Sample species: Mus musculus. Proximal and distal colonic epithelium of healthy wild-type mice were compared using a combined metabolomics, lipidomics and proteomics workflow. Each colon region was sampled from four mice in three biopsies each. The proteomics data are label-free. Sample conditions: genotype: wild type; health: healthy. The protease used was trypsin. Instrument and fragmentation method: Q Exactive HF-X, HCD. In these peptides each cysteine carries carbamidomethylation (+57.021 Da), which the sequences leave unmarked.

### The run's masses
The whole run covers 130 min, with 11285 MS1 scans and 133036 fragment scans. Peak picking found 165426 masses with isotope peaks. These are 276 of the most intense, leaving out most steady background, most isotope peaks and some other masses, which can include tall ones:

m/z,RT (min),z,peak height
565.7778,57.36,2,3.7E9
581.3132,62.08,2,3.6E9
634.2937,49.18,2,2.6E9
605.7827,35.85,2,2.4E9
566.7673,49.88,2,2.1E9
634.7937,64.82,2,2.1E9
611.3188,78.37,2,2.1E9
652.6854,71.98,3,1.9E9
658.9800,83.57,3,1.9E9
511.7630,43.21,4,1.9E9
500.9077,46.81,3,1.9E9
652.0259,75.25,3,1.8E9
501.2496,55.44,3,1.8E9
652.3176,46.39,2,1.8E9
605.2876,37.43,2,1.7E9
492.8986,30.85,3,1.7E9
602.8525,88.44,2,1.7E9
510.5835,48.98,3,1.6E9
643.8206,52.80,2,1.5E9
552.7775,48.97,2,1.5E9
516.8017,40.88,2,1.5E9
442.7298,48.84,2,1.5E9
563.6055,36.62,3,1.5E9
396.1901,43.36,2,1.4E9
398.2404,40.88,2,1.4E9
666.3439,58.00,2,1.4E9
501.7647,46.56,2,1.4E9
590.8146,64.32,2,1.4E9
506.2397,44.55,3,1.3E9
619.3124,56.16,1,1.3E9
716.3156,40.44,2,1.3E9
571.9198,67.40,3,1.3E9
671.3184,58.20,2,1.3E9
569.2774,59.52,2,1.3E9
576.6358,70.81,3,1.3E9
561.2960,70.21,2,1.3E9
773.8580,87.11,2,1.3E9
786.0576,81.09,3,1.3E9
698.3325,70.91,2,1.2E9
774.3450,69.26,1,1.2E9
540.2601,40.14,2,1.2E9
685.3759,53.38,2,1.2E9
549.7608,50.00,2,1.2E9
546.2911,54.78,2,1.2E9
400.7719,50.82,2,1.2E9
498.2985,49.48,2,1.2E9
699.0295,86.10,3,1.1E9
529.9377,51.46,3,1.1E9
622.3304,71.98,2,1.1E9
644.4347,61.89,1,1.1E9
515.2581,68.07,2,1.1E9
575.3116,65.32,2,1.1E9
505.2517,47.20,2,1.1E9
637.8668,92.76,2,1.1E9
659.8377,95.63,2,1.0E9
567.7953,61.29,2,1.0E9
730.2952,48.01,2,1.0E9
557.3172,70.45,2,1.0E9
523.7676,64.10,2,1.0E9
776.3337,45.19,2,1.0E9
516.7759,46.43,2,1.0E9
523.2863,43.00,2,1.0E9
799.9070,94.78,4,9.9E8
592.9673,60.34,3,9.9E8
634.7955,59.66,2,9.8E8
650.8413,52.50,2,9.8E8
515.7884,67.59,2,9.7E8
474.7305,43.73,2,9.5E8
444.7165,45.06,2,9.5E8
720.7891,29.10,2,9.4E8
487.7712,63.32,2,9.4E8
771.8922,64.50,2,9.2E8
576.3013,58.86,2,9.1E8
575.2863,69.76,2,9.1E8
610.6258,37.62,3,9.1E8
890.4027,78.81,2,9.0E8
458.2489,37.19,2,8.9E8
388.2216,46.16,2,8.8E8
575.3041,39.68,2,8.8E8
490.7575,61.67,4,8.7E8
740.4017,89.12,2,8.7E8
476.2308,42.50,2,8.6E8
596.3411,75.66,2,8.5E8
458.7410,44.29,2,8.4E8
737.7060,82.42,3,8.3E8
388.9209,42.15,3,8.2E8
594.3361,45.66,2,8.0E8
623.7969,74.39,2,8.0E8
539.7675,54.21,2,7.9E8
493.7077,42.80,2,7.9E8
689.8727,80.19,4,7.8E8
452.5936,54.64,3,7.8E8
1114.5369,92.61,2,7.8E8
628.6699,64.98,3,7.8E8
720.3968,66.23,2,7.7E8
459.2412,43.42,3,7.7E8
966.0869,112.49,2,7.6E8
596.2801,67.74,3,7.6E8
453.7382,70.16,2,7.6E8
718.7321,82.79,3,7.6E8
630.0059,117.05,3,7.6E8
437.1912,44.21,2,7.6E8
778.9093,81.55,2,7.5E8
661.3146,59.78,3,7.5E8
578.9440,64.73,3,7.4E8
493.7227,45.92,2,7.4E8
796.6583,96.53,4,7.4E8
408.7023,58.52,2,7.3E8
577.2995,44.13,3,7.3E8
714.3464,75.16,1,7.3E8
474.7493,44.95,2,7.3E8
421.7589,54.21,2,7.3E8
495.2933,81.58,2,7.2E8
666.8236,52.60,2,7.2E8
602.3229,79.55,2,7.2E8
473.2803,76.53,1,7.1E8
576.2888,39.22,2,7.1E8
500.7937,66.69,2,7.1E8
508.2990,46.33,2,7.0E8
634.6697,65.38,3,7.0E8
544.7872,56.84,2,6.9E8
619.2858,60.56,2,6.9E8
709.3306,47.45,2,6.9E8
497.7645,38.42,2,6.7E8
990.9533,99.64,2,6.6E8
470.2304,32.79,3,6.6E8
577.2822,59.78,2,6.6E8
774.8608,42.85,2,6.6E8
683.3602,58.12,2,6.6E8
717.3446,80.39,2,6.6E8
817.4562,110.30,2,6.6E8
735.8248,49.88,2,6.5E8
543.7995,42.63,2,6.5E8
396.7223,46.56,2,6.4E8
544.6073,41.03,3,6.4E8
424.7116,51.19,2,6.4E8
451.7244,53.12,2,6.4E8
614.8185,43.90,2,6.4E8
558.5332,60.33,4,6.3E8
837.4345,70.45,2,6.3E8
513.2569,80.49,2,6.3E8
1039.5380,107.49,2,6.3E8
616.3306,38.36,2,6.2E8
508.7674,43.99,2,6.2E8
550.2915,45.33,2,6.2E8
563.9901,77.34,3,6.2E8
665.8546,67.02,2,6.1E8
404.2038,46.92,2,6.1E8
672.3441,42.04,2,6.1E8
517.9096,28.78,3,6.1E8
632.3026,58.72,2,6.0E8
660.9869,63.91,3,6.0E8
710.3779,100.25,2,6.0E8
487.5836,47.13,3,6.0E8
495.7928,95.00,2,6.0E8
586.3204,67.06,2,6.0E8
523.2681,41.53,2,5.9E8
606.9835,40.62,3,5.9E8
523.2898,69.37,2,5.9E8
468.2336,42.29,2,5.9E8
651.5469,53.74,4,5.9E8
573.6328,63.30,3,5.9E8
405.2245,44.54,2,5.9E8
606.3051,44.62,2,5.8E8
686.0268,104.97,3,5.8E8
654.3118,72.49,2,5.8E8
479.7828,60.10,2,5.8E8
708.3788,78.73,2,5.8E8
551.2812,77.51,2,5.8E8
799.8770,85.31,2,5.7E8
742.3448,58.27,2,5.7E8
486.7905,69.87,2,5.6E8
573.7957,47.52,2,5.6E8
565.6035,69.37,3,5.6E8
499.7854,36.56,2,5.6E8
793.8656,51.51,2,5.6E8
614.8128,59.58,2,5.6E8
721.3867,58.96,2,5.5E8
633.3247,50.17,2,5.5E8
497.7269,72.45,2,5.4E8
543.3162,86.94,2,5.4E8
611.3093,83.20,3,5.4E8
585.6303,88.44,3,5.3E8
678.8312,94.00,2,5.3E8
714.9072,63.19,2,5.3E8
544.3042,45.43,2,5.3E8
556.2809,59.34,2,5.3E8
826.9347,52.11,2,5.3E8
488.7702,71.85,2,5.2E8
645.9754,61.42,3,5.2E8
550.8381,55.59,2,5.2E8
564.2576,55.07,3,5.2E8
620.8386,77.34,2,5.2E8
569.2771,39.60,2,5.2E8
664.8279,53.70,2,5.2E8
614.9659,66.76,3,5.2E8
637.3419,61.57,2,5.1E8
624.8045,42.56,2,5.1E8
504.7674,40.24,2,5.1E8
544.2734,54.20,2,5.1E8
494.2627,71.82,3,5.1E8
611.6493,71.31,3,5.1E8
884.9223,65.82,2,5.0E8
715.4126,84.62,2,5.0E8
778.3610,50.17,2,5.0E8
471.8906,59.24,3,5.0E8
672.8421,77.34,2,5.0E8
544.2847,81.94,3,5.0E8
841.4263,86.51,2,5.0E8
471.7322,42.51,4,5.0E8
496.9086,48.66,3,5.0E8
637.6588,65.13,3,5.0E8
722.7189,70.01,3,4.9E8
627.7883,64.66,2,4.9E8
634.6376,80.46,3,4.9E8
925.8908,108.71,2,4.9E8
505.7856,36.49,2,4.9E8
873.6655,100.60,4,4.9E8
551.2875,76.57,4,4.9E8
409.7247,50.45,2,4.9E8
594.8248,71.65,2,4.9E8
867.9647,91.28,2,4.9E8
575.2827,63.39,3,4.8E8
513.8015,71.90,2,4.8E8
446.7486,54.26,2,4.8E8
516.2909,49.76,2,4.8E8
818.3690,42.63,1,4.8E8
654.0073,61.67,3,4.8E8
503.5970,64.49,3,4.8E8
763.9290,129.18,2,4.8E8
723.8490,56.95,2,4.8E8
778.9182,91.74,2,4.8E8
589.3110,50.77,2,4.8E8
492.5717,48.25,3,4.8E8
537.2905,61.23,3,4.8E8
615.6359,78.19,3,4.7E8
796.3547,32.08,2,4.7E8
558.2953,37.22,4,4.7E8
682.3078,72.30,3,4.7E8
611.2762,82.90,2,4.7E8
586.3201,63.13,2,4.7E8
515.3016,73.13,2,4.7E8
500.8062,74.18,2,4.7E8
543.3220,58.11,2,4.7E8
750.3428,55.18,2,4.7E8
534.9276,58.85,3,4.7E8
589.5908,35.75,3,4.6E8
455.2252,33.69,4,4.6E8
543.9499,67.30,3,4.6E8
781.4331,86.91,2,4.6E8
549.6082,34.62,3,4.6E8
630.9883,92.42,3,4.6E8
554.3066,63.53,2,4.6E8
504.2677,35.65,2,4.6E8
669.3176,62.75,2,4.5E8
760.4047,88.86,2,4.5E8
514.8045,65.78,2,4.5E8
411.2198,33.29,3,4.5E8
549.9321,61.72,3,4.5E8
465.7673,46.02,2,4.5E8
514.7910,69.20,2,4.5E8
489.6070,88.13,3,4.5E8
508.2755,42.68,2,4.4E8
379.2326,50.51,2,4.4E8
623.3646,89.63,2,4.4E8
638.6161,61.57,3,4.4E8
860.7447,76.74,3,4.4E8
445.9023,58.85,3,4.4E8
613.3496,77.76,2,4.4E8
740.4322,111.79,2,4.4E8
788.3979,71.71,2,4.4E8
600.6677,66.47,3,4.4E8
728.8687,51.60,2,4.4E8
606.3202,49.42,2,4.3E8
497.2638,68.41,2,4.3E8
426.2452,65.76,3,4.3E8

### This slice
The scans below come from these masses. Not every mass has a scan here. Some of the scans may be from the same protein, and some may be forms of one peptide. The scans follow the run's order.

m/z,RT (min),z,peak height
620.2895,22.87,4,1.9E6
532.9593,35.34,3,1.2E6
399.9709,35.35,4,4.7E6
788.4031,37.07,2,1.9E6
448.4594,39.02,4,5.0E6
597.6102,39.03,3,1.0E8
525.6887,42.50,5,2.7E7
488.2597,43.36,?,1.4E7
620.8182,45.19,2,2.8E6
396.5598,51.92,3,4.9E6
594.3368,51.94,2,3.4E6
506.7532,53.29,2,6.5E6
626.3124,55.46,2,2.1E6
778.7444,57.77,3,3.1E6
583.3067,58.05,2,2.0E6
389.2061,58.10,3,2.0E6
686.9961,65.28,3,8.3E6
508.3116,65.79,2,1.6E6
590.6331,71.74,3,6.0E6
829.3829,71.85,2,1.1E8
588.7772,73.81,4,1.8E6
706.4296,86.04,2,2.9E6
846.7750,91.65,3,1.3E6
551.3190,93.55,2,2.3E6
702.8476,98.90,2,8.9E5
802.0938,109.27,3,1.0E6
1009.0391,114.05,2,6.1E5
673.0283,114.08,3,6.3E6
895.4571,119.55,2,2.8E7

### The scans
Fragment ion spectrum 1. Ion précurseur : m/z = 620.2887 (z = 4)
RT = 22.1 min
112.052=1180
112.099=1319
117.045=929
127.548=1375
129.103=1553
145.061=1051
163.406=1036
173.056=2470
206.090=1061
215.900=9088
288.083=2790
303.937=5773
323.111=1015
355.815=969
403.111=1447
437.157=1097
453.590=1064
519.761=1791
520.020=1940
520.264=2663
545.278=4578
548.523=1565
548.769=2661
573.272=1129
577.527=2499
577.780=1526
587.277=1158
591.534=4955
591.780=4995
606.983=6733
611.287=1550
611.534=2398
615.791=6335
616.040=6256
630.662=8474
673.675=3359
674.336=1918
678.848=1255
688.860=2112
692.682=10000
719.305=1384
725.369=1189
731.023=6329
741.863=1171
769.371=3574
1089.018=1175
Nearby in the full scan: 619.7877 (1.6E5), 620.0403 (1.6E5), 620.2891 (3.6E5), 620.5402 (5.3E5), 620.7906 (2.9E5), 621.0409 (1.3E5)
Best match: not identified

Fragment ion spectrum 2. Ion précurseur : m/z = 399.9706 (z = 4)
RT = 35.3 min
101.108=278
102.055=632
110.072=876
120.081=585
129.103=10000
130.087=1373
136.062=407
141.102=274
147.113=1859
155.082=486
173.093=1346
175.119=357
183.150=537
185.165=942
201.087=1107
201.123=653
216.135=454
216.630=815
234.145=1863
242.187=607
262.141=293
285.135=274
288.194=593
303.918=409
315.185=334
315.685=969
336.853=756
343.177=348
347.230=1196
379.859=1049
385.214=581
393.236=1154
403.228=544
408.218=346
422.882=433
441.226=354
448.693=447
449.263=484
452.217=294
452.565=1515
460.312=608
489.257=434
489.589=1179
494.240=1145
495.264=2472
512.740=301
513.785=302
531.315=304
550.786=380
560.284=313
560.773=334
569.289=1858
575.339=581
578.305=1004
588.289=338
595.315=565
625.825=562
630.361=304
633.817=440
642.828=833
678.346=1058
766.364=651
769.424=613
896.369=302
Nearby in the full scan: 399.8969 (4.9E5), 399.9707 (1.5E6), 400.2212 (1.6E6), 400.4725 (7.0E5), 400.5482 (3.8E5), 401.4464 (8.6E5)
Best match: LKAEEEKGHDLLSK
Confidence in the match: 99%
Source protein: Filamin A-interacting protein 1-like (Filip1l, Q6P6L0)
Assignments:
147.11	y1
234.15	y2
347.23	y3
460.31	y4
575.34	y5
769.42	y7
385.21	y7++
449.26	y8++
513.79	y9++
578.31	y10++
642.83	y11++
678.35	y12++
452.57	y12+++
495.26	y13+++
242.19	b2
569.29	b10++
379.86	b10+++
625.83	b11++
129.10	y1-H2O
130.09	y1-NH3
216.14	y2-H2O
633.82	y11-H2O++
560.77	b10-NH3++
173.09	int AE-CO
201.09	int AE
201.12	int LS
101.11	imm. K
102.06	imm. E
110.07	imm. H

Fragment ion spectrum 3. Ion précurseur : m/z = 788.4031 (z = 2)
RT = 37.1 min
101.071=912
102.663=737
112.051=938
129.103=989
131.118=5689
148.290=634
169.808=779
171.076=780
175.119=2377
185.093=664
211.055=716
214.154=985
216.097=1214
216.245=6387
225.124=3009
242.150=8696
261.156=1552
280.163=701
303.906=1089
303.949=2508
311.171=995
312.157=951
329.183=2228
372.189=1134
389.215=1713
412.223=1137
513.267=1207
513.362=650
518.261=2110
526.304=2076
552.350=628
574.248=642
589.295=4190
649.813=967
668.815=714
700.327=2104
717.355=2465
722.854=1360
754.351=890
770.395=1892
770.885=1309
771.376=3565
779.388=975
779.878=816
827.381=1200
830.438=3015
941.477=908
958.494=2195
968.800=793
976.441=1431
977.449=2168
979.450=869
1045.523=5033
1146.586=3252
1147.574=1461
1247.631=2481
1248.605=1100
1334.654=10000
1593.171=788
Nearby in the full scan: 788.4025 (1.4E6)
Best match: LQSTTSQLQAEQNK
Confidence in the match: 99%
Source protein: Filamin A-interacting protein 1-like (Filip1l, Q6P6L0)
Assignments:
261.16	y2
389.22	y3
518.26	y4
589.30	y5
717.36	y6
830.44	y7
958.49	y8
1045.52	y9
1146.59	y10
1247.63	y11
1334.65	y12
242.15	b2
329.18	b3
129.10	y1-H2O
372.19	y3-NH3
700.33	y6-NH3
941.48	y8-NH3
722.85	y13-H2O++
225.12	b2-NH3
311.17	b3-H2O
312.16	b3-NH3
412.22	b4-H2O
513.27	b5-H2O
214.15	a2
216.10	int QS
101.07	imm. Q

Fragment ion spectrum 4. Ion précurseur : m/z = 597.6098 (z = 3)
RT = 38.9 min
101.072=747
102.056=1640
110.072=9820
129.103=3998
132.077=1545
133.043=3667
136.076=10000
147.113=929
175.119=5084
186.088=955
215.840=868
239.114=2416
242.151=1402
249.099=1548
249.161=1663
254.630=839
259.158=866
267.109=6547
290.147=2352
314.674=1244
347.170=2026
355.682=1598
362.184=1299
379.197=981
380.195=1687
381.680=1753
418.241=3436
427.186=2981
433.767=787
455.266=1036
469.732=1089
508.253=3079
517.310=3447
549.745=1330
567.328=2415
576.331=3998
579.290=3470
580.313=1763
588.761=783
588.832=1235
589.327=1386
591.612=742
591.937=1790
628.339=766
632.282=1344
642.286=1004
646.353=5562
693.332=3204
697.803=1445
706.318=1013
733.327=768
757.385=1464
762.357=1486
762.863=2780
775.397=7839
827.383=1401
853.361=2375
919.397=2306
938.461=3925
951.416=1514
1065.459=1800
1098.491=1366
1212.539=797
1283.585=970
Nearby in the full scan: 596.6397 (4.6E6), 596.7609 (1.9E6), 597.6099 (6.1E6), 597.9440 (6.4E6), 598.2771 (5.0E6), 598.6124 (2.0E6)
Best match: HELQANCYEEVKDR
Confidence in the match: 99%
Source protein: Cofilin-1 (Cfl1, P18760)
Assignments:
175.12	y1
290.15	y2
418.24	y3
517.31	y4
259.16	y4++
646.35	y5
775.40	y6
938.46	y7
469.73	y7++
1098.49	y8
549.75	y8++
1212.54	y9
642.29	y10++
706.32	y11++
762.86	y12++
827.38	y13++
267.11	b2
380.20	b3
508.25	b4
254.63	b4++
579.29	b5
693.33	b6
347.17	b6++
853.36	b7
427.19	b7++
628.34	y5-H2O
314.67	y5-H2O++
757.39	y6-H2O
379.20	y6-H2O++
697.80	y11-NH3++
249.10	b2-H2O
362.18	b3-H2O
239.11	a2
591.61	prec-H2O+++
591.94	prec-NH3+++
186.09	int AN
242.15	int LQ
101.07	imm. Q
102.06	imm. E
110.07	imm. H
133.04	imm. C(cam)
136.08	imm. Y

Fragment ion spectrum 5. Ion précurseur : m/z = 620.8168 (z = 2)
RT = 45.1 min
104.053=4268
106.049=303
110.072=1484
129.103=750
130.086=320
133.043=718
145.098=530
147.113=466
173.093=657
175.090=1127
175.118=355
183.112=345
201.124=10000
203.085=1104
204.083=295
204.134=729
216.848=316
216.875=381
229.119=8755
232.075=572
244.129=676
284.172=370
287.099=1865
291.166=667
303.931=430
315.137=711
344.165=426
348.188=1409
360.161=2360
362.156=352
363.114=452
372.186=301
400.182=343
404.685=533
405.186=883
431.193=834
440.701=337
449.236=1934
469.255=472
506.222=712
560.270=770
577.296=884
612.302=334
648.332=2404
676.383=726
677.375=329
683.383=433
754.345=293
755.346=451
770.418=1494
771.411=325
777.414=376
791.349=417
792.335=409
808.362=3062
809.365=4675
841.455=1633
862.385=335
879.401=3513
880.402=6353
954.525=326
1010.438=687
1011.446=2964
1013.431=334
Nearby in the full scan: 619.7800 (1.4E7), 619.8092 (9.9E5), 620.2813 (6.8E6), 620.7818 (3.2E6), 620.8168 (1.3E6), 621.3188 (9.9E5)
Best match: DGNLASTLGQHK
Confidence in the match: 90%
Source protein: F-box-like/WD repeat-containing protein TBL1X (Tbl1x, Q9QXE7) (or a close relative)
Assignments:
147.11	y1
284.17	y2
469.26	y4
683.38	y6
770.42	y7
841.46	y8
287.10	b3
400.18	b4
129.10	y1-H2O
130.09	y1-NH3
372.19	a4
612.30	prec-NH3++
110.07	imm. H

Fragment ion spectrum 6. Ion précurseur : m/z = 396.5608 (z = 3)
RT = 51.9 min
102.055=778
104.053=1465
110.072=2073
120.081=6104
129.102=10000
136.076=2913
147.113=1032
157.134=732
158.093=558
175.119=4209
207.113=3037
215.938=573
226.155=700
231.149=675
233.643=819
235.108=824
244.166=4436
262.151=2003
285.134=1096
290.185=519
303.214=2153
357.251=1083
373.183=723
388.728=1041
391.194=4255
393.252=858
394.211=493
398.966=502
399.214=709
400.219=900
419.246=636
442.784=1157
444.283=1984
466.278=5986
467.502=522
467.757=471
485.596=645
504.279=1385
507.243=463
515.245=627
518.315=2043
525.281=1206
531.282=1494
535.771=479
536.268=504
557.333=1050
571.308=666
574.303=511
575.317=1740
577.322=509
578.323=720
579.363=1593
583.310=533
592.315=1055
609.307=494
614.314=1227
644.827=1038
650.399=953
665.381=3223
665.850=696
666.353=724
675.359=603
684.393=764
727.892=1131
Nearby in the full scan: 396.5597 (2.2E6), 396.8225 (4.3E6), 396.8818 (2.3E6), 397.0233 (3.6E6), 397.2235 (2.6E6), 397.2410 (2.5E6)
Best match: IKELEAIESR
Confidence in the match: 98%
Source protein: Filamin A-interacting protein 1-like (Filip1l, Q6P6L0)
Assignments:
175.12	y1
262.15	y2
391.19	y3
504.28	y4
575.32	y5
684.39	b6
158.09	y1-NH3
373.18	y3-H2O
400.22	y7-H2O++
102.06	imm. E

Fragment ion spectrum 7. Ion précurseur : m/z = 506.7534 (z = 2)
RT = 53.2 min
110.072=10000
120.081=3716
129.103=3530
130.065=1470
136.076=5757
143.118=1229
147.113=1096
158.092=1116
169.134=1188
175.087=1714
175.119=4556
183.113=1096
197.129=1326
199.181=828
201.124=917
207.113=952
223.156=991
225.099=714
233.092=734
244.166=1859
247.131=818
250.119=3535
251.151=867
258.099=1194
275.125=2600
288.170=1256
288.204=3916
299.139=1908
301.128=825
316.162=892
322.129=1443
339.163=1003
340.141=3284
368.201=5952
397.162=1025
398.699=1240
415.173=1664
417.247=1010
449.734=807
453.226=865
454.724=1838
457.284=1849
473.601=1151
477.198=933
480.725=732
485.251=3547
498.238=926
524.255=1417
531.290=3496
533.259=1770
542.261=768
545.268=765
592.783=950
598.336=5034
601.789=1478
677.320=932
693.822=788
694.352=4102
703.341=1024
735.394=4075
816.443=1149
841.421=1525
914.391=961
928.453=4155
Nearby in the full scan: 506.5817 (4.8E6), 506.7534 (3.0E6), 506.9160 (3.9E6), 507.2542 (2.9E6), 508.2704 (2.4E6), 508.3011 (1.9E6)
Best match: NYHIFYR
Confidence in the match: 99%
Source protein: Unconventional myosin-VI (Myo6, Q64331)
Assignments:
175.12	y1
485.25	y3
598.34	y4
735.39	y5
368.20	y5++
449.73	y6++
415.17	b3
158.09	y1-NH3
397.16	b3-H2O
250.12	a2
498.24	prec-NH3++
223.16	int HI-CO
251.15	int HI
301.13	int YH
110.07	imm. H
120.08	imm. F
136.08	imm. Y

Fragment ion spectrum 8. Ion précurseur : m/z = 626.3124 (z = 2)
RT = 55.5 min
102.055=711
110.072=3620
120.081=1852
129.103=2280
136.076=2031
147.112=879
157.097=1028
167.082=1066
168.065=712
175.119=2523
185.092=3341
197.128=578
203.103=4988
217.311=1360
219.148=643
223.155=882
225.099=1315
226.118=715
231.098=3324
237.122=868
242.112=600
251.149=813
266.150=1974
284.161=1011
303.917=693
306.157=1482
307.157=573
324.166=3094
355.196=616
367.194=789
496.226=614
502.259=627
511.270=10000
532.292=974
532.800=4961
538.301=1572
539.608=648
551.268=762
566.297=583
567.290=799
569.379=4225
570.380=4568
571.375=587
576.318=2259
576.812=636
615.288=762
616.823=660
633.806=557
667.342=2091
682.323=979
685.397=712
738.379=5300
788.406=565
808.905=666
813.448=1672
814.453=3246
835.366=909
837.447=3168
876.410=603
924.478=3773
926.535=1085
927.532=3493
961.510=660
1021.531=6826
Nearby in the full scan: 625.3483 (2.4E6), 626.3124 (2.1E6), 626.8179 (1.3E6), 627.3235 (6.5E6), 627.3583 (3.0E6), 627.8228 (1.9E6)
Best match: TEPSVAEYTVR
Confidence in the match: 99%
Source protein: DnaJ homolog subfamily C member 3 (Dnajc3, Q91YW3)
Assignments:
175.12	y1
538.30	y4
667.34	y5
738.38	y6
837.45	y7
924.48	y8
1021.53	y9
511.27	y9++
231.10	b2
502.26	y9-H2O++
203.10	a2
266.15	int PSV-H2O
284.16	int PSV
355.20	int PSVA
102.06	imm. E
136.08	imm. Y
Further peaks fit a co-eluting peptide: VSHIEDPALIR (2+, m/z 625.35): b3 324.17, b5 566.30, y5 569.38, y7 813.45, y8 926.54

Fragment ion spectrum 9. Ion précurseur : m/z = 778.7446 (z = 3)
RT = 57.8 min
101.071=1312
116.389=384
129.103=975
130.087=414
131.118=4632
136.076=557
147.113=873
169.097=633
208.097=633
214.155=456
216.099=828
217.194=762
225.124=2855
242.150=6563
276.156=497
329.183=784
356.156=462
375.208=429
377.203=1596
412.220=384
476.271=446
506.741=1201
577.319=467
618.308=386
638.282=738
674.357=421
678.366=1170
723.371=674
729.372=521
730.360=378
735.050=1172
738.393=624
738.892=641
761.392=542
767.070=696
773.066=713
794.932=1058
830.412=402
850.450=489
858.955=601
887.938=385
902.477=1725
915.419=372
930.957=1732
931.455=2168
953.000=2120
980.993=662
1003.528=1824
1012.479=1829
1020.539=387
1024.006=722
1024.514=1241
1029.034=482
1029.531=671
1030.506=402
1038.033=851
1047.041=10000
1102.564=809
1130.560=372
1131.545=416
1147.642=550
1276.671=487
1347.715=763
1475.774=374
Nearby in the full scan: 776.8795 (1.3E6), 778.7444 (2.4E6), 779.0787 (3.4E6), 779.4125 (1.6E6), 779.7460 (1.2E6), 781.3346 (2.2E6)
Against scan 3, this peptide measures about 758.42 Da heavier. Recurring here: scan 3's b2 and b3. Shifted by that mass: scan 3's y3 to 1147.64 (y10 here), y4 to 1276.67 (y11 here), y5 to 1347.72 (y12 here), y6 to 1475.77 (y13 here).
Best match: LQSTTSQLQAEQNKVTTVTEK
Confidence in the match: 99%
Source protein: Filamin A-interacting protein 1-like (Filip1l, Q6P6L0)
Assignments:
147.11	y1
276.16	y2
377.20	y3
476.27	y4
577.32	y5
678.37	y6
1147.64	y10
1276.67	y11
1347.72	y12
674.36	y12++
1475.77	y13
738.39	y13++
794.93	y14++
858.96	y15++
902.48	y16++
953.00	y17++
1003.53	y18++
1047.04	y19++
242.15	b2
329.18	b3
618.31	b6
129.10	y1-H2O
130.09	y1-NH3
850.45	y15-NH3++
1038.03	y19-H2O++
1102.56	y20-NH3++
225.12	b2-NH3
412.22	b4-H2O
214.16	a2
773.07	prec-NH3+++
216.10	int QS
101.07	imm. Q
738.89	y13++ M+1

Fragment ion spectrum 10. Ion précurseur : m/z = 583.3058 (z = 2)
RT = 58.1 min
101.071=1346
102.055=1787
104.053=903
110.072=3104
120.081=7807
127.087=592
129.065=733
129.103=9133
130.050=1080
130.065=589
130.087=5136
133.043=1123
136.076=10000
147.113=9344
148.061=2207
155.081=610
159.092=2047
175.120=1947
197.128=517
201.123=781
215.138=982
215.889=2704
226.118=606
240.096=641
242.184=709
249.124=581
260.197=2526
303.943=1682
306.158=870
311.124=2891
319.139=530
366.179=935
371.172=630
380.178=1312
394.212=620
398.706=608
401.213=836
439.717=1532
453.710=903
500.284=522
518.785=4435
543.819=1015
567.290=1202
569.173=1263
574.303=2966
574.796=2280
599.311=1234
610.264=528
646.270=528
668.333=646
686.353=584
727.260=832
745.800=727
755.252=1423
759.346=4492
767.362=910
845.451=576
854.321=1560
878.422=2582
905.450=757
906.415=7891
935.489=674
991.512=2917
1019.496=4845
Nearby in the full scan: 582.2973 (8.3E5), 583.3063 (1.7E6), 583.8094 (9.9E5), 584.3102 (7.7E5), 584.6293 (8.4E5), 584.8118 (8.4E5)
Best match: ELRAECFIK
Confidence in the match: 99%
Source protein: DnaJ homolog subfamily C member 3 (Dnajc3, Q91YW3)
Assignments:
147.11	y1
260.20	y2
518.79	y8++
599.31	b5
759.35	b6
380.18	b6++
906.42	b7
453.71	b7++
1019.50	b8
129.10	y1-H2O
130.09	y1-NH3
242.18	y2-H2O
371.17	b6-H2O++
102.06	a1
215.14	a2
878.42	a7
574.30	prec-H2O++
574.80	prec-NH3++
120.08	imm. F
133.04	imm. C(cam)

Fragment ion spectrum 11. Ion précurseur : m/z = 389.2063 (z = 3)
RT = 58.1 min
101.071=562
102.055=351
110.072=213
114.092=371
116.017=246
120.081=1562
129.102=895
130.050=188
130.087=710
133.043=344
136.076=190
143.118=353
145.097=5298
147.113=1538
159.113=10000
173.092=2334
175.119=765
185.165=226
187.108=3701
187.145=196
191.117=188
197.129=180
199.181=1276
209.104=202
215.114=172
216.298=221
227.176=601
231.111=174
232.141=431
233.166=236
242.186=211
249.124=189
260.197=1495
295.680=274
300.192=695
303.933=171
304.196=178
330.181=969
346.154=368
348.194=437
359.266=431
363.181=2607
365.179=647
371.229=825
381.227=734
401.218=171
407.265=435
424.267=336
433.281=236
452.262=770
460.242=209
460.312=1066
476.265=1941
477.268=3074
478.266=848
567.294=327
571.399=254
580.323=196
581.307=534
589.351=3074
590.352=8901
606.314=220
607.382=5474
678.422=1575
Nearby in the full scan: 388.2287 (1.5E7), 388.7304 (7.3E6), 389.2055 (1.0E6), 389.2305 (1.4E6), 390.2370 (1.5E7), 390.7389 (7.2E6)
Best match: ELRAECFIK
Confidence in the match: 90%
Source protein: DnaJ homolog subfamily C member 3 (Dnajc3, Q91YW3)
Assignments:
147.11	y1
260.20	y2
407.27	y3
567.29	y4
129.10	y1-H2O
130.09	y1-NH3
242.19	y2-H2O
381.23	b3-H2O
191.12	b3-H2O++
452.26	b4-H2O
581.31	b5-H2O
102.06	a1
120.08	imm. F
133.04	imm. C(cam)

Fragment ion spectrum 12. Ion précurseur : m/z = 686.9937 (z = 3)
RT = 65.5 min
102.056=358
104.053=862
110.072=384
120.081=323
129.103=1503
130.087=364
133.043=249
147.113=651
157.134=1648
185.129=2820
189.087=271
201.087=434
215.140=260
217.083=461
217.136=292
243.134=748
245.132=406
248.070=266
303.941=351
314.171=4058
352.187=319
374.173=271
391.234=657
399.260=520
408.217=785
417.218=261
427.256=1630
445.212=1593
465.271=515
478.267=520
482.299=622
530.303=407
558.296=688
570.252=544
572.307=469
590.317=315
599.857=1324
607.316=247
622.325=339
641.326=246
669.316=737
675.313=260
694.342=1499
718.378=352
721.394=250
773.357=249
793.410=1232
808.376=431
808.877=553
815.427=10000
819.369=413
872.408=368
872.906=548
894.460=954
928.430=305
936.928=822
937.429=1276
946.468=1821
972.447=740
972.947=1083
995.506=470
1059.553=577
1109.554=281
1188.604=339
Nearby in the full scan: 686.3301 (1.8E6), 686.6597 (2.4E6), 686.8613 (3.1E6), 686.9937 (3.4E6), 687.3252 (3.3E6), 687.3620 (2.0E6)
Best match: TDGKGISCMNTTVSESPFK
Confidence in the match: 90%
Source protein: Inorganic pyrophosphatase (Ppa1, Q9D819)
Assignments:
147.11	y1
391.23	y3
478.27	y4
607.32	y5
694.34	y6
793.41	y7
894.46	y8
995.51	y9
1109.55	y10
217.08	b2
572.31	b6
819.37	b8
129.10	y1-H2O
130.09	y1-NH3
641.33	b7-H2O
189.09	a2
102.06	imm. E
104.05	imm. M
120.08	imm. F
133.04	imm. C(cam)
Further peaks fit a co-eluting peptide: IAELMPGASGAEVK (2+, m/z 686.86): b2 185.13, b3 314.17, b4 427.26, b5 558.30, y6 590.32, y8 718.38, y9 815.43, y10 946.47, y11 1059.55, y12 1188.60

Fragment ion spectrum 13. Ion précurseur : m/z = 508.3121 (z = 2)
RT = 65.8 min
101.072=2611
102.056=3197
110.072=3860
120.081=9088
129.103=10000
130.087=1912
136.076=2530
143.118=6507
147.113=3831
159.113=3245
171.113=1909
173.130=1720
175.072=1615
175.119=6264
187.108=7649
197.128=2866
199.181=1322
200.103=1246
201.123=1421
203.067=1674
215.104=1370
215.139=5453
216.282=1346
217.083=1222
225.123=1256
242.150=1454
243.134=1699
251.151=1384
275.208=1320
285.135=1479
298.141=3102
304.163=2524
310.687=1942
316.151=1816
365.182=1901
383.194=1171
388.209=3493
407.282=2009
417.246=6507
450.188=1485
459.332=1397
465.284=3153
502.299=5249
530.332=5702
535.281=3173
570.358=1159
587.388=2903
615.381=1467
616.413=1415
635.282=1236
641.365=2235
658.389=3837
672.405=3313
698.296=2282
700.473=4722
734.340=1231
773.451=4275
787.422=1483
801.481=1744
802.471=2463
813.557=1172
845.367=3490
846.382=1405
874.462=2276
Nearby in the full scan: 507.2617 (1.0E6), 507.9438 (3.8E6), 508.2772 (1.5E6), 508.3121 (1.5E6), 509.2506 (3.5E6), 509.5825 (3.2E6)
Best match: TILGGDKALK
Confidence in the match: 50%
Alternative assignments: TVIDNVVKK (20%)
The evidence is split between these peptides.
Source protein: Heat shock factor 2-binding protein (Hsf2bp, Q9D4G2), if the peptide is right
Assignments (top candidate):
147.11	y1
459.33	y4
801.48	y8
215.14	b2
129.10	y1-H2O
130.09	y1-NH3
197.13	b2-H2O
Further peaks fit a co-eluting peptide: ELTGLGNALK (2+, m/z 508.30): b2 243.13, y5 502.30, y6 615.38, y7 672.41, y8 773.45

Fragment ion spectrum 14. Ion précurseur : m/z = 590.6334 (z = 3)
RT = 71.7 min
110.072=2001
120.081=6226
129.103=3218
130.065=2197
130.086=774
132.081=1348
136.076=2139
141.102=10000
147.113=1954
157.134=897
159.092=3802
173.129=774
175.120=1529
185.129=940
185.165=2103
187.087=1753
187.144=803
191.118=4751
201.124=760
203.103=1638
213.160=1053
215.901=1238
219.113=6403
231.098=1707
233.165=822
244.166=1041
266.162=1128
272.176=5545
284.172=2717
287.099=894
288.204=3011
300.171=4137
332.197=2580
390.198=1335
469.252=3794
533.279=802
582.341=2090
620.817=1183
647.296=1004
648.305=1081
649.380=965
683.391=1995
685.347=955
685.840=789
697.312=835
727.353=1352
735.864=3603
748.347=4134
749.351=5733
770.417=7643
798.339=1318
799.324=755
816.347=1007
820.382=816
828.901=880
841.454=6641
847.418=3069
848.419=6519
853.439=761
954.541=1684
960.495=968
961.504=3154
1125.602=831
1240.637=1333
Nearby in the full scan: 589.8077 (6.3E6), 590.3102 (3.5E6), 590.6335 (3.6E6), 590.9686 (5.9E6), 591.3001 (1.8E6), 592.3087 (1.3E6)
Relative to scan 5, the neutral mass is about 529.26 Da heavier. Recurring here: scan 5's y1, y2, y4, y6, y7 and y8. Moved by the same mass: that scan's b3 to 816.35 (b7 here).
Best match: IWTEDGNLASTLGQHK
Confidence in the match: 99%
Source protein: F-box-like/WD repeat-containing protein TBL1X (Tbl1x, Q9QXE7)
Assignments:
147.11	y1
284.17	y2
469.25	y4
582.34	y5
683.39	y6
770.42	y7
841.45	y8
954.54	y9
1125.60	y11
1240.64	y12
620.82	y12++
685.35	y13++
735.86	y14++
828.90	y15++
300.17	b2
816.35	b7
129.10	y1-H2O
130.09	y1-NH3
266.16	y2-H2O
727.35	y14-NH3++
820.38	y15-NH3++
798.34	b7-H2O
799.32	b7-NH3
272.18	a2
287.10	int DGN
110.07	imm. H
159.09	imm. W
Further peaks fit a co-eluting peptide: AFIVTDEDIR (2+, m/z 589.81): y1 175.12, b2 219.11, y2 288.20, b3 332.20, y5 647.30, y6 748.35, y7 847.42, y8 960.50

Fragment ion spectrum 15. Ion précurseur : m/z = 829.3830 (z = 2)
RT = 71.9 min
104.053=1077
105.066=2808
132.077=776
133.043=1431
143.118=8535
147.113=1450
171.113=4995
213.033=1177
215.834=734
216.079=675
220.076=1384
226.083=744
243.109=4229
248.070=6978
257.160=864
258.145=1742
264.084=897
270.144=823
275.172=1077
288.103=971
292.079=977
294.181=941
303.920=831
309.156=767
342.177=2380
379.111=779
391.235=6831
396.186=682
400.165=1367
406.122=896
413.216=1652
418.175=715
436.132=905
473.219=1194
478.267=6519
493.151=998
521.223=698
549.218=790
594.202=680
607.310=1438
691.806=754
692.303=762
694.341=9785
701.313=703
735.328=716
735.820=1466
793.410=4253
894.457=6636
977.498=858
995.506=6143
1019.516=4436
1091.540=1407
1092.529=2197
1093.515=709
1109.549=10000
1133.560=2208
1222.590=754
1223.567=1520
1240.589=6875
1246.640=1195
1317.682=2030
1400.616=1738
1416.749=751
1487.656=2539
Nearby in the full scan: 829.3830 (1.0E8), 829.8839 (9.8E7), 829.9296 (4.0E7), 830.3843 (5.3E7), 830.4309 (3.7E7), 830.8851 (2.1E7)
Relative to scan 12, this peptide measures about 401.21 Da lighter. Recurring here: that scan's y3, y4, y5, y6, y7, y8, y9 and y10.
Best match: GISCMNTTVSESPFK
Confidence in the match: 99%
Source protein: Inorganic pyrophosphatase (Ppa1, Q9D819)
Assignments:
147.11	y1
294.18	y2
391.24	y3
478.27	y4
607.31	y5
694.34	y6
793.41	y7
894.46	y8
995.51	y9
1109.55	y10
1240.59	y11
1400.62	y12
1487.66	y13
171.11	b2
258.15	b3
418.18	b4
549.22	b5
977.50	y9-H2O
1091.54	y10-H2O
1092.53	y10-NH3
1222.59	y11-H2O
1223.57	y11-NH3
691.81	y12-H2O++
692.30	y12-NH3++
735.33	y13-H2O++
735.82	y13-NH3++
400.17	b4-H2O
143.12	a2
521.22	a5
220.08	int SC-CO
248.07	int SC
264.08	int CM-CO
292.08	int CM
379.11	int SCM
406.12	int CMN
493.15	int SCMN
104.05	imm. M
133.04	imm. C(cam)
Further peaks fit a co-eluting peptide: NQVALNPQNTVFDAK (2+, m/z 829.93): b2 243.11, b3 342.18, b4 413.22, y9 1019.52, y10 1133.56, y11 1246.64, y12 1317.68, y13 1416.75

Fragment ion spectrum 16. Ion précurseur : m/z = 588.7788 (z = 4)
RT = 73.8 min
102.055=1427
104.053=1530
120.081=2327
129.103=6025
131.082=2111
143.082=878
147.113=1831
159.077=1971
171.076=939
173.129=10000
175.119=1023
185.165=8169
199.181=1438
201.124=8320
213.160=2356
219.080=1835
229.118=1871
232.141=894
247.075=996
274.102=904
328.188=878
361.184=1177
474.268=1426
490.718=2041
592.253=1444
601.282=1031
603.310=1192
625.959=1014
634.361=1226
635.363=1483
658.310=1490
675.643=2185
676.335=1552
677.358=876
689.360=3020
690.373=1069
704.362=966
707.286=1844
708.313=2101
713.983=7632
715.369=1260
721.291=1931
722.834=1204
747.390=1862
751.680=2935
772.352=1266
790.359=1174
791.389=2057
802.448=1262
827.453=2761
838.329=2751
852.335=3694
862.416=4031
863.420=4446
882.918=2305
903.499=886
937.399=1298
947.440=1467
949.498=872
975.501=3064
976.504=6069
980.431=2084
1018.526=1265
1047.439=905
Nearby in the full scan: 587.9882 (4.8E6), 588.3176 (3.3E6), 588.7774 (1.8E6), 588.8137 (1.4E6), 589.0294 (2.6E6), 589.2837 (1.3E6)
Best match: VLDMEGKDEELIKMEEQCR
Confidence in the match: 99%
Source protein: Filamin A-interacting protein 1-like (Filip1l, Q6P6L0)
Assignments:
175.12	y1
592.25	y4
721.29	y5
852.34	y6
980.43	y7
490.72	y7++
790.36	y12++
882.92	y14++
947.44	y15++
675.64	y16+++
713.98	y17+++
751.68	y18+++
213.16	b2
328.19	b3
185.17	a2
102.06	imm. E
104.05	imm. M
Further peaks fit a co-eluting peptide: SADTLWDIQK (2+, m/z 588.80): y1 147.11, b2 159.08, b3 274.10, y5 689.36, y6 802.45, y7 903.50, y8 1018.53

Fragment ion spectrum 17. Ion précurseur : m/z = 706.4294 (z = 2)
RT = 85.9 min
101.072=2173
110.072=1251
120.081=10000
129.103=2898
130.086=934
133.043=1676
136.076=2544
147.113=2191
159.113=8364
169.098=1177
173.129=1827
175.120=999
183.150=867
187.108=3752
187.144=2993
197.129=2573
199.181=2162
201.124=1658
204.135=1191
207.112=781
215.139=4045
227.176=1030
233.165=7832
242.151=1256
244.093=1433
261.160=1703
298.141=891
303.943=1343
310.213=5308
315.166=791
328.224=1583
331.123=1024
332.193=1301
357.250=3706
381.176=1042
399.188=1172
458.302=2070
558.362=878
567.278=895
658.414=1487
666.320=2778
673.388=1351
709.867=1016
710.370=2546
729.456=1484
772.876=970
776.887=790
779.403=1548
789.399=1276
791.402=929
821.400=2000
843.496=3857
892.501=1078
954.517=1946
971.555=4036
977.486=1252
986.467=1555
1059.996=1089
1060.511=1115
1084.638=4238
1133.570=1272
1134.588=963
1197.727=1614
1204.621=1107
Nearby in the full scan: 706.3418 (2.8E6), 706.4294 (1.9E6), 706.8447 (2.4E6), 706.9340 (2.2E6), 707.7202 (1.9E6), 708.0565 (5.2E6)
Best match: ITILQNASITPIK
Confidence in the match: 99%
Source protein: Filamin A-interacting protein 1-like (Filip1l, Q6P6L0)
Assignments:
147.11	y1
357.25	y3
458.30	y4
658.41	y6
729.46	y7
843.50	y8
971.56	y9
1084.64	y10
1197.73	y11
215.14	b2
328.22	b3
129.10	y1-H2O
130.09	y1-NH3
197.13	b2-H2O
310.21	b3-H2O
187.14	a2
101.07	imm. Q

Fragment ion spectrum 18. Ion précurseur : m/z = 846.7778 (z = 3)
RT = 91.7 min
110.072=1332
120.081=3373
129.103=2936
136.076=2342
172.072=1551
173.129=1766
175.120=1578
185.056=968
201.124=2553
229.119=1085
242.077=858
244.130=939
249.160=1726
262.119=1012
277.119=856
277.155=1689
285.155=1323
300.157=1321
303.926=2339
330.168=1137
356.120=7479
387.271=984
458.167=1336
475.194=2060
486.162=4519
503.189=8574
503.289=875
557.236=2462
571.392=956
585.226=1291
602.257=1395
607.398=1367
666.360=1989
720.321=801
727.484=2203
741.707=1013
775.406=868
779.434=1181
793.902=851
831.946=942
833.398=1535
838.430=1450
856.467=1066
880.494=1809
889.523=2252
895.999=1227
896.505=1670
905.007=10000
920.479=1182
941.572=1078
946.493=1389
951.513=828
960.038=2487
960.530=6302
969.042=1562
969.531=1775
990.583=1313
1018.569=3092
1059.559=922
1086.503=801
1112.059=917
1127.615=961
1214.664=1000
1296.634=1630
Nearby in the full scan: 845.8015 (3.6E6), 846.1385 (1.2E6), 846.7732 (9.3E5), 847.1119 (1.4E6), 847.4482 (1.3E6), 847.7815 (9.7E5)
Best match: SN[-17.0265]GNFVQPGDLVLSHTPGQPLHIK
Confidence in the match: 60%
Alternative assignments: SNGN[-17.0265]FVQPGDLVLSHTPGQPLHIK (10%)
These differ only in where the modification sits.
Source protein: Filamin A-interacting protein 1-like (Filip1l, Q6P6L0), if the peptide is right
Assignments (top candidate):
607.40	y5
889.52	y8
990.58	y9
1214.66	y11
856.47	y16++
905.01	y17++
969.04	y18++
1018.57	y19++
185.06	b2
242.08	b3
356.12	b4
503.19	b5
602.26	b6
129.10	y1-H2O
896.00	y17-H2O++
896.51	y17-NH3++
960.04	y18-H2O++
960.53	y18-NH3++
486.16	b5-NH3
585.23	b6-NH3
475.19	a5
172.07	int GN
173.13	int LS-CO
201.12	int LS
229.12	int DL
262.12	int NF
110.07	imm. H
120.08	imm. F

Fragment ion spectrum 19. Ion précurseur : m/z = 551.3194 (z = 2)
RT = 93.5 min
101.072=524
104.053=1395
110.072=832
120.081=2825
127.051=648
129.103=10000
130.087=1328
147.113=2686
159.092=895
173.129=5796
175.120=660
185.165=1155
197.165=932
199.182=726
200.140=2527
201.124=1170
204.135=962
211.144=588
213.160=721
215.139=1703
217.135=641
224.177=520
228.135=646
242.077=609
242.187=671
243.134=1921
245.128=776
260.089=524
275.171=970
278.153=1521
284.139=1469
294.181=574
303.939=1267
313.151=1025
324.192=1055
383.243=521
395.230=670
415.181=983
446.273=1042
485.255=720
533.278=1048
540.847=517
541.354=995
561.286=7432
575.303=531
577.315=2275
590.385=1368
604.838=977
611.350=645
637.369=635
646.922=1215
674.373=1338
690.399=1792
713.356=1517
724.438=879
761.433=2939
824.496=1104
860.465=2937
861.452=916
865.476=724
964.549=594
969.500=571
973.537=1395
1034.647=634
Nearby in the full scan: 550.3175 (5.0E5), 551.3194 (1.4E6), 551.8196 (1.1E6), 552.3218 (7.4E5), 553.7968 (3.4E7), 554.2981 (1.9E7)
Best match: KLWIPWMK
Confidence in the match: 99%
Source protein: Filamin A-interacting protein 1-like (Filip1l, Q6P6L0)
Assignments:
147.11	y1
278.15	y2
561.29	y4
674.37	y5
860.47	y6
973.54	y7
242.19	b2
541.35	b4
824.50	b6
129.10	y1-H2O
130.09	y1-NH3
224.18	b2-H2O
415.18	int PWM
104.05	imm. M
159.09	imm. W

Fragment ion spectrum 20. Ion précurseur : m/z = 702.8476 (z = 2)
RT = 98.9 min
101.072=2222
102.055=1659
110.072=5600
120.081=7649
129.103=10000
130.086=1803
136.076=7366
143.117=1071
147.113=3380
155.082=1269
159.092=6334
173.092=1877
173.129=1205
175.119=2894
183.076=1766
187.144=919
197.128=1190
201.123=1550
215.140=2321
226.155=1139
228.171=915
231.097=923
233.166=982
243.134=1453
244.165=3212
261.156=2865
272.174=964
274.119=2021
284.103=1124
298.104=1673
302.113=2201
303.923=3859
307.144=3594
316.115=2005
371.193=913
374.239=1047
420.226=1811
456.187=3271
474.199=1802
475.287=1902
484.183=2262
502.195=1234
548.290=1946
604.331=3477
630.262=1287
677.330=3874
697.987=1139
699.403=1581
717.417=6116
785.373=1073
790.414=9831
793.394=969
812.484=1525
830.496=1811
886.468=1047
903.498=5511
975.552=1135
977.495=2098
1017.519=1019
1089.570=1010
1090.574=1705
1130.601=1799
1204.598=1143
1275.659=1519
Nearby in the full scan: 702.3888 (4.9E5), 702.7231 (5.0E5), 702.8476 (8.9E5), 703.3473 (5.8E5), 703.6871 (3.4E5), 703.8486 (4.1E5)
Best match: EADWILEQLCK
Confidence in the match: 99%
Source protein: Alpha-ketoglutarate-dependent dioxygenase alkB homolog 3 (Alkbh3, Q8K1E6)
Assignments:
147.11	y1
307.14	y2
420.23	y3
548.29	y4
677.33	y5
790.41	y6
903.50	y7
1089.57	y8
1204.60	y9
1275.66	y10
316.12	b3
502.20	b4
129.10	y1-H2O
130.09	y1-NH3
886.47	y7-NH3
183.08	b2-H2O
298.10	b3-H2O
484.18	b4-H2O
102.06	a1
173.09	a2
474.20	a4
371.19	int LEQ
101.07	imm. Q
159.09	imm. W
Further peaks fit a co-eluting peptide: VKVGLSDLYNGQILETIGGK (3+, m/z 702.06): b2 228.17, y3 261.16, y4 374.24, y5 475.29, y6 604.33, b7 699.40, y7 717.42, b8 812.48, y8 830.50, b9 975.55

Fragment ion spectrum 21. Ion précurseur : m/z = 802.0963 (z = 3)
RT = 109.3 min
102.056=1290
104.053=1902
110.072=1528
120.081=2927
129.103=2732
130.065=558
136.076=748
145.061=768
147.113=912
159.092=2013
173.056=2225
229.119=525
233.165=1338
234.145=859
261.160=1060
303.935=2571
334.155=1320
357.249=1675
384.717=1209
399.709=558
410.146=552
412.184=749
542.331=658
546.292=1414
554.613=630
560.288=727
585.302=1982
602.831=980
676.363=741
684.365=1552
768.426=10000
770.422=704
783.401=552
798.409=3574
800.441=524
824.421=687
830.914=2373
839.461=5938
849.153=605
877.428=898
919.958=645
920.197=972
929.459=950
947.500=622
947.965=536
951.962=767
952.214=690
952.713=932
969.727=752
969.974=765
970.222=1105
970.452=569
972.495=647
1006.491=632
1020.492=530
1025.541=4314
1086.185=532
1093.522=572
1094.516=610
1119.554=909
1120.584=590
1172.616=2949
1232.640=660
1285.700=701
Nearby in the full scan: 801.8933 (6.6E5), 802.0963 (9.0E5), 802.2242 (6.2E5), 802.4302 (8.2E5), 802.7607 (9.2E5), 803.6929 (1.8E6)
Best match: [+43.0058]-ESKKEDLVFIFWAPENAPLK
Confidence in the match: 70%
Source protein: Cofilin-1 (Cfl1, P18760), if the peptide is right
Assignments:
147.11	y1
357.25	y3
542.33	y5
768.43	y7
384.72	y7++
839.46	y8
1025.54	y9
1172.62	y10
1285.70	y11
173.06	b1
972.50	b8
1119.55	b9
560.29	b9++
1232.64	b10
783.40	b12++
129.10	y1-H2O
1120.58	b19-H2O++
145.06	a1
229.12	int DL
233.17	int FI-CO
261.16	int FI
334.16	int FW
412.18	int APEN
102.06	imm. E
120.08	imm. F
159.09	imm. W

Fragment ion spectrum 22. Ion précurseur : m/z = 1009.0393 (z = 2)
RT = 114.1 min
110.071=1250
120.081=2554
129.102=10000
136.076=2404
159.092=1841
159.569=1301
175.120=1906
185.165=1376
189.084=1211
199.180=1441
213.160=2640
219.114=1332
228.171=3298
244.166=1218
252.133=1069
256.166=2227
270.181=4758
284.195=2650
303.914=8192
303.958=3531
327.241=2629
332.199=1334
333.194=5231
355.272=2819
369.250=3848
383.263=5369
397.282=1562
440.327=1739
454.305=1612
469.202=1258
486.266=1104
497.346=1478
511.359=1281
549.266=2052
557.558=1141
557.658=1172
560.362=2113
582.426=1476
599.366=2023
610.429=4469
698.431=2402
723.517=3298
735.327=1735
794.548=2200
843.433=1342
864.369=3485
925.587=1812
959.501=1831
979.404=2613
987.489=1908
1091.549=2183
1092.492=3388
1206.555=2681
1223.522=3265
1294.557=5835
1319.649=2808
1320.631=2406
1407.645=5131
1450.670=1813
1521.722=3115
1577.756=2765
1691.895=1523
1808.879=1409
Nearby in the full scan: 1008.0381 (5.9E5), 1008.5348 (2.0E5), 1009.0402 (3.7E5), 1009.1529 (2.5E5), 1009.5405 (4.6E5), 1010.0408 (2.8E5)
Best match: VKVLGILAMIDEGETDWK
Confidence in the match: 99%
Source protein: Inorganic pyrophosphatase (Ppa1, Q9D819)
Assignments:
333.19	y2
549.27	y4
735.33	y6
864.37	y7
979.40	y8
1092.49	y9
1223.52	y10
1294.56	y11
1407.65	y12
1577.76	y14
959.50	y17++
228.17	b2
327.24	b3
440.33	b4
497.35	b5
610.43	b6
723.52	b7
794.55	b8
925.59	b9
129.10	y1-H2O
270.18	int VLG
284.20	int LGI
383.26	int VLGI
397.28	int LGIL
159.09	imm. W

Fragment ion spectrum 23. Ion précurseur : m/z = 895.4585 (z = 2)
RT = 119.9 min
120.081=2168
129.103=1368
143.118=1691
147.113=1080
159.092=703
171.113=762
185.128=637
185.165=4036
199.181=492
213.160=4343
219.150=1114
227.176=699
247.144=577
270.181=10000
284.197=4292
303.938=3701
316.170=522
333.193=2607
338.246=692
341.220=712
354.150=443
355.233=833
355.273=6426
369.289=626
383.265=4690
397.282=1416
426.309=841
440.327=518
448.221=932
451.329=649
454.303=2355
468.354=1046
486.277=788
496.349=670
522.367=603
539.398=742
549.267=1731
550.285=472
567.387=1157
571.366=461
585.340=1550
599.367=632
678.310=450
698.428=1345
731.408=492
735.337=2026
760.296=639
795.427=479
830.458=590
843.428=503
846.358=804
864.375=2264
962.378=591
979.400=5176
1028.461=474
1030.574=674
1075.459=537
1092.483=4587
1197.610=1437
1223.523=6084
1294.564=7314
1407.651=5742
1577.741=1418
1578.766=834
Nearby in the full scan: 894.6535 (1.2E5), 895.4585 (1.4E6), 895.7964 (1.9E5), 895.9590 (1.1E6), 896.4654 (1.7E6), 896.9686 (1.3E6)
Relative to scan 22, this peptide measures about 227.16 Da lighter. Recurring here: that scan's y6, y7, y8, y9, y10, y11, y12 and y14. Moved by the same mass: scan 22's b4 to 213.16 (b2 here), b5 to 270.18 (b3 here), b6 to 383.27 (b4 here), b7 to 496.35 (b5 here), b8 to 567.39 (b6 here).
Best match: VLGILAMIDEGETDWK
Confidence in the match: 99%
Source protein: Inorganic pyrophosphatase (Ppa1, Q9D819)
Assignments:
147.11	y1
333.19	y2
448.22	y3
549.27	y4
678.31	y5
735.34	y6
864.38	y7
979.40	y8
1092.48	y9
1223.52	y10
1294.56	y11
1407.65	y12
1577.74	y14
213.16	b2
270.18	b3
383.27	b4
496.35	b5
567.39	b6
698.43	b7
129.10	y1-H2O
846.36	y7-H2O
962.38	y8-NH3
1075.46	y9-NH3
185.17	a2
355.27	a4
468.35	a5
143.12	int LG-CO
171.11	int LG
185.13	int LA
199.18	int IL-CO
227.18	int IL
284.20	int LGI
316.17	int LAM
355.23	int GILA
397.28	int LGIL
159.09	imm. W

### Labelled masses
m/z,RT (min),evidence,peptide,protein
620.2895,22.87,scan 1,no label,-
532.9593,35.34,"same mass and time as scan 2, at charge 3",LKAEEEKGHDLLSK,Filip1l
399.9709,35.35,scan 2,LKAEEEKGHDLLSK,Filip1l
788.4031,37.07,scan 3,LQSTTSQLQAEQNK,Filip1l
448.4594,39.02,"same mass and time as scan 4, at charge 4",HELQANCYEEVKDR,Cfl1
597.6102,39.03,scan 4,HELQANCYEEVKDR,Cfl1
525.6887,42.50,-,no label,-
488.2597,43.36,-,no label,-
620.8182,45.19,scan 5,DGNLASTLGQHK,Tbl1x (or a close relative)
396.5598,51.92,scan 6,IKELEAIESR,Filip1l
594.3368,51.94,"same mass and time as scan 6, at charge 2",IKELEAIESR,Filip1l
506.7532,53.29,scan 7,NYHIFYR,Myo6
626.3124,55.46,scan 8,TEPSVAEYTVR,Dnajc3
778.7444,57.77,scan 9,LQSTTSQLQAEQNKVTTVTEK,Filip1l
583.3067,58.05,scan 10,ELRAECFIK,Dnajc3
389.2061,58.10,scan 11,ELRAECFIK,Dnajc3
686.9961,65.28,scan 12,TDGKGISCMNTTVSESPFK,Ppa1
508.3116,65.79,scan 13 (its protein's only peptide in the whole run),TILGGDKALK (uncertain),"Hsf2bp, if the peptide is right (rests on one peptide)"
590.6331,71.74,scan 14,IWTEDGNLASTLGQHK,Tbl1x
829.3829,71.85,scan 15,GISCMNTTVSESPFK,Ppa1
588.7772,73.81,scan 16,VLDMEGKDEELIKMEEQCR,Filip1l
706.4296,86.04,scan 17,ITILQNASITPIK,Filip1l
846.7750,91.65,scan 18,SN[-17.0265]GNFVQPGDLVLSHTPGQPLHIK (uncertain),"Filip1l, if the peptide is right"
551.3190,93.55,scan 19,KLWIPWMK,Filip1l
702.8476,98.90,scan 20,EADWILEQLCK,Alkbh3
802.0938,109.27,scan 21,[+43.0058]-ESKKEDLVFIFWAPENAPLK (uncertain),"Cfl1, if the peptide is right"
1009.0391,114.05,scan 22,VKVLGILAMIDEGETDWK,Ppa1
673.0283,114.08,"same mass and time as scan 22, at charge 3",VKVLGILAMIDEGETDWK,Ppa1
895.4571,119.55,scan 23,VLGILAMIDEGETDWK,Ppa1

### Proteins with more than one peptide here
- Scans 2, 3, 6, 9, 16, 17 and 19: 7 peptides of Filamin A-interacting protein 1-like (Filip1l, Q6P6L0). These scans cover residues 377-395, 467-476, 516-536, 569-582, 858-865 and 944-956 of its 1131 residues. Scan 18 may belong here too.
- Scans 5 and 14: 2 peptides of F-box-like/WD repeat-containing protein TBL1X (Tbl1x, Q9QXE7). These scans cover residues 264-279 of its 527 residues. 1 of the peptides could also come from a close relative.
- Scans 8, 10 and 11: 2 peptides of DnaJ homolog subfamily C member 3 (Dnajc3, Q91YW3). These scans cover residues 192-200 and 297-307 of its 504 residues.
- Scans 12, 15, 22 and 23: 4 peptides of Inorganic pyrophosphatase (Ppa1, Q9D819). These scans cover residues 138-155 and 235-253 of its 289 residues.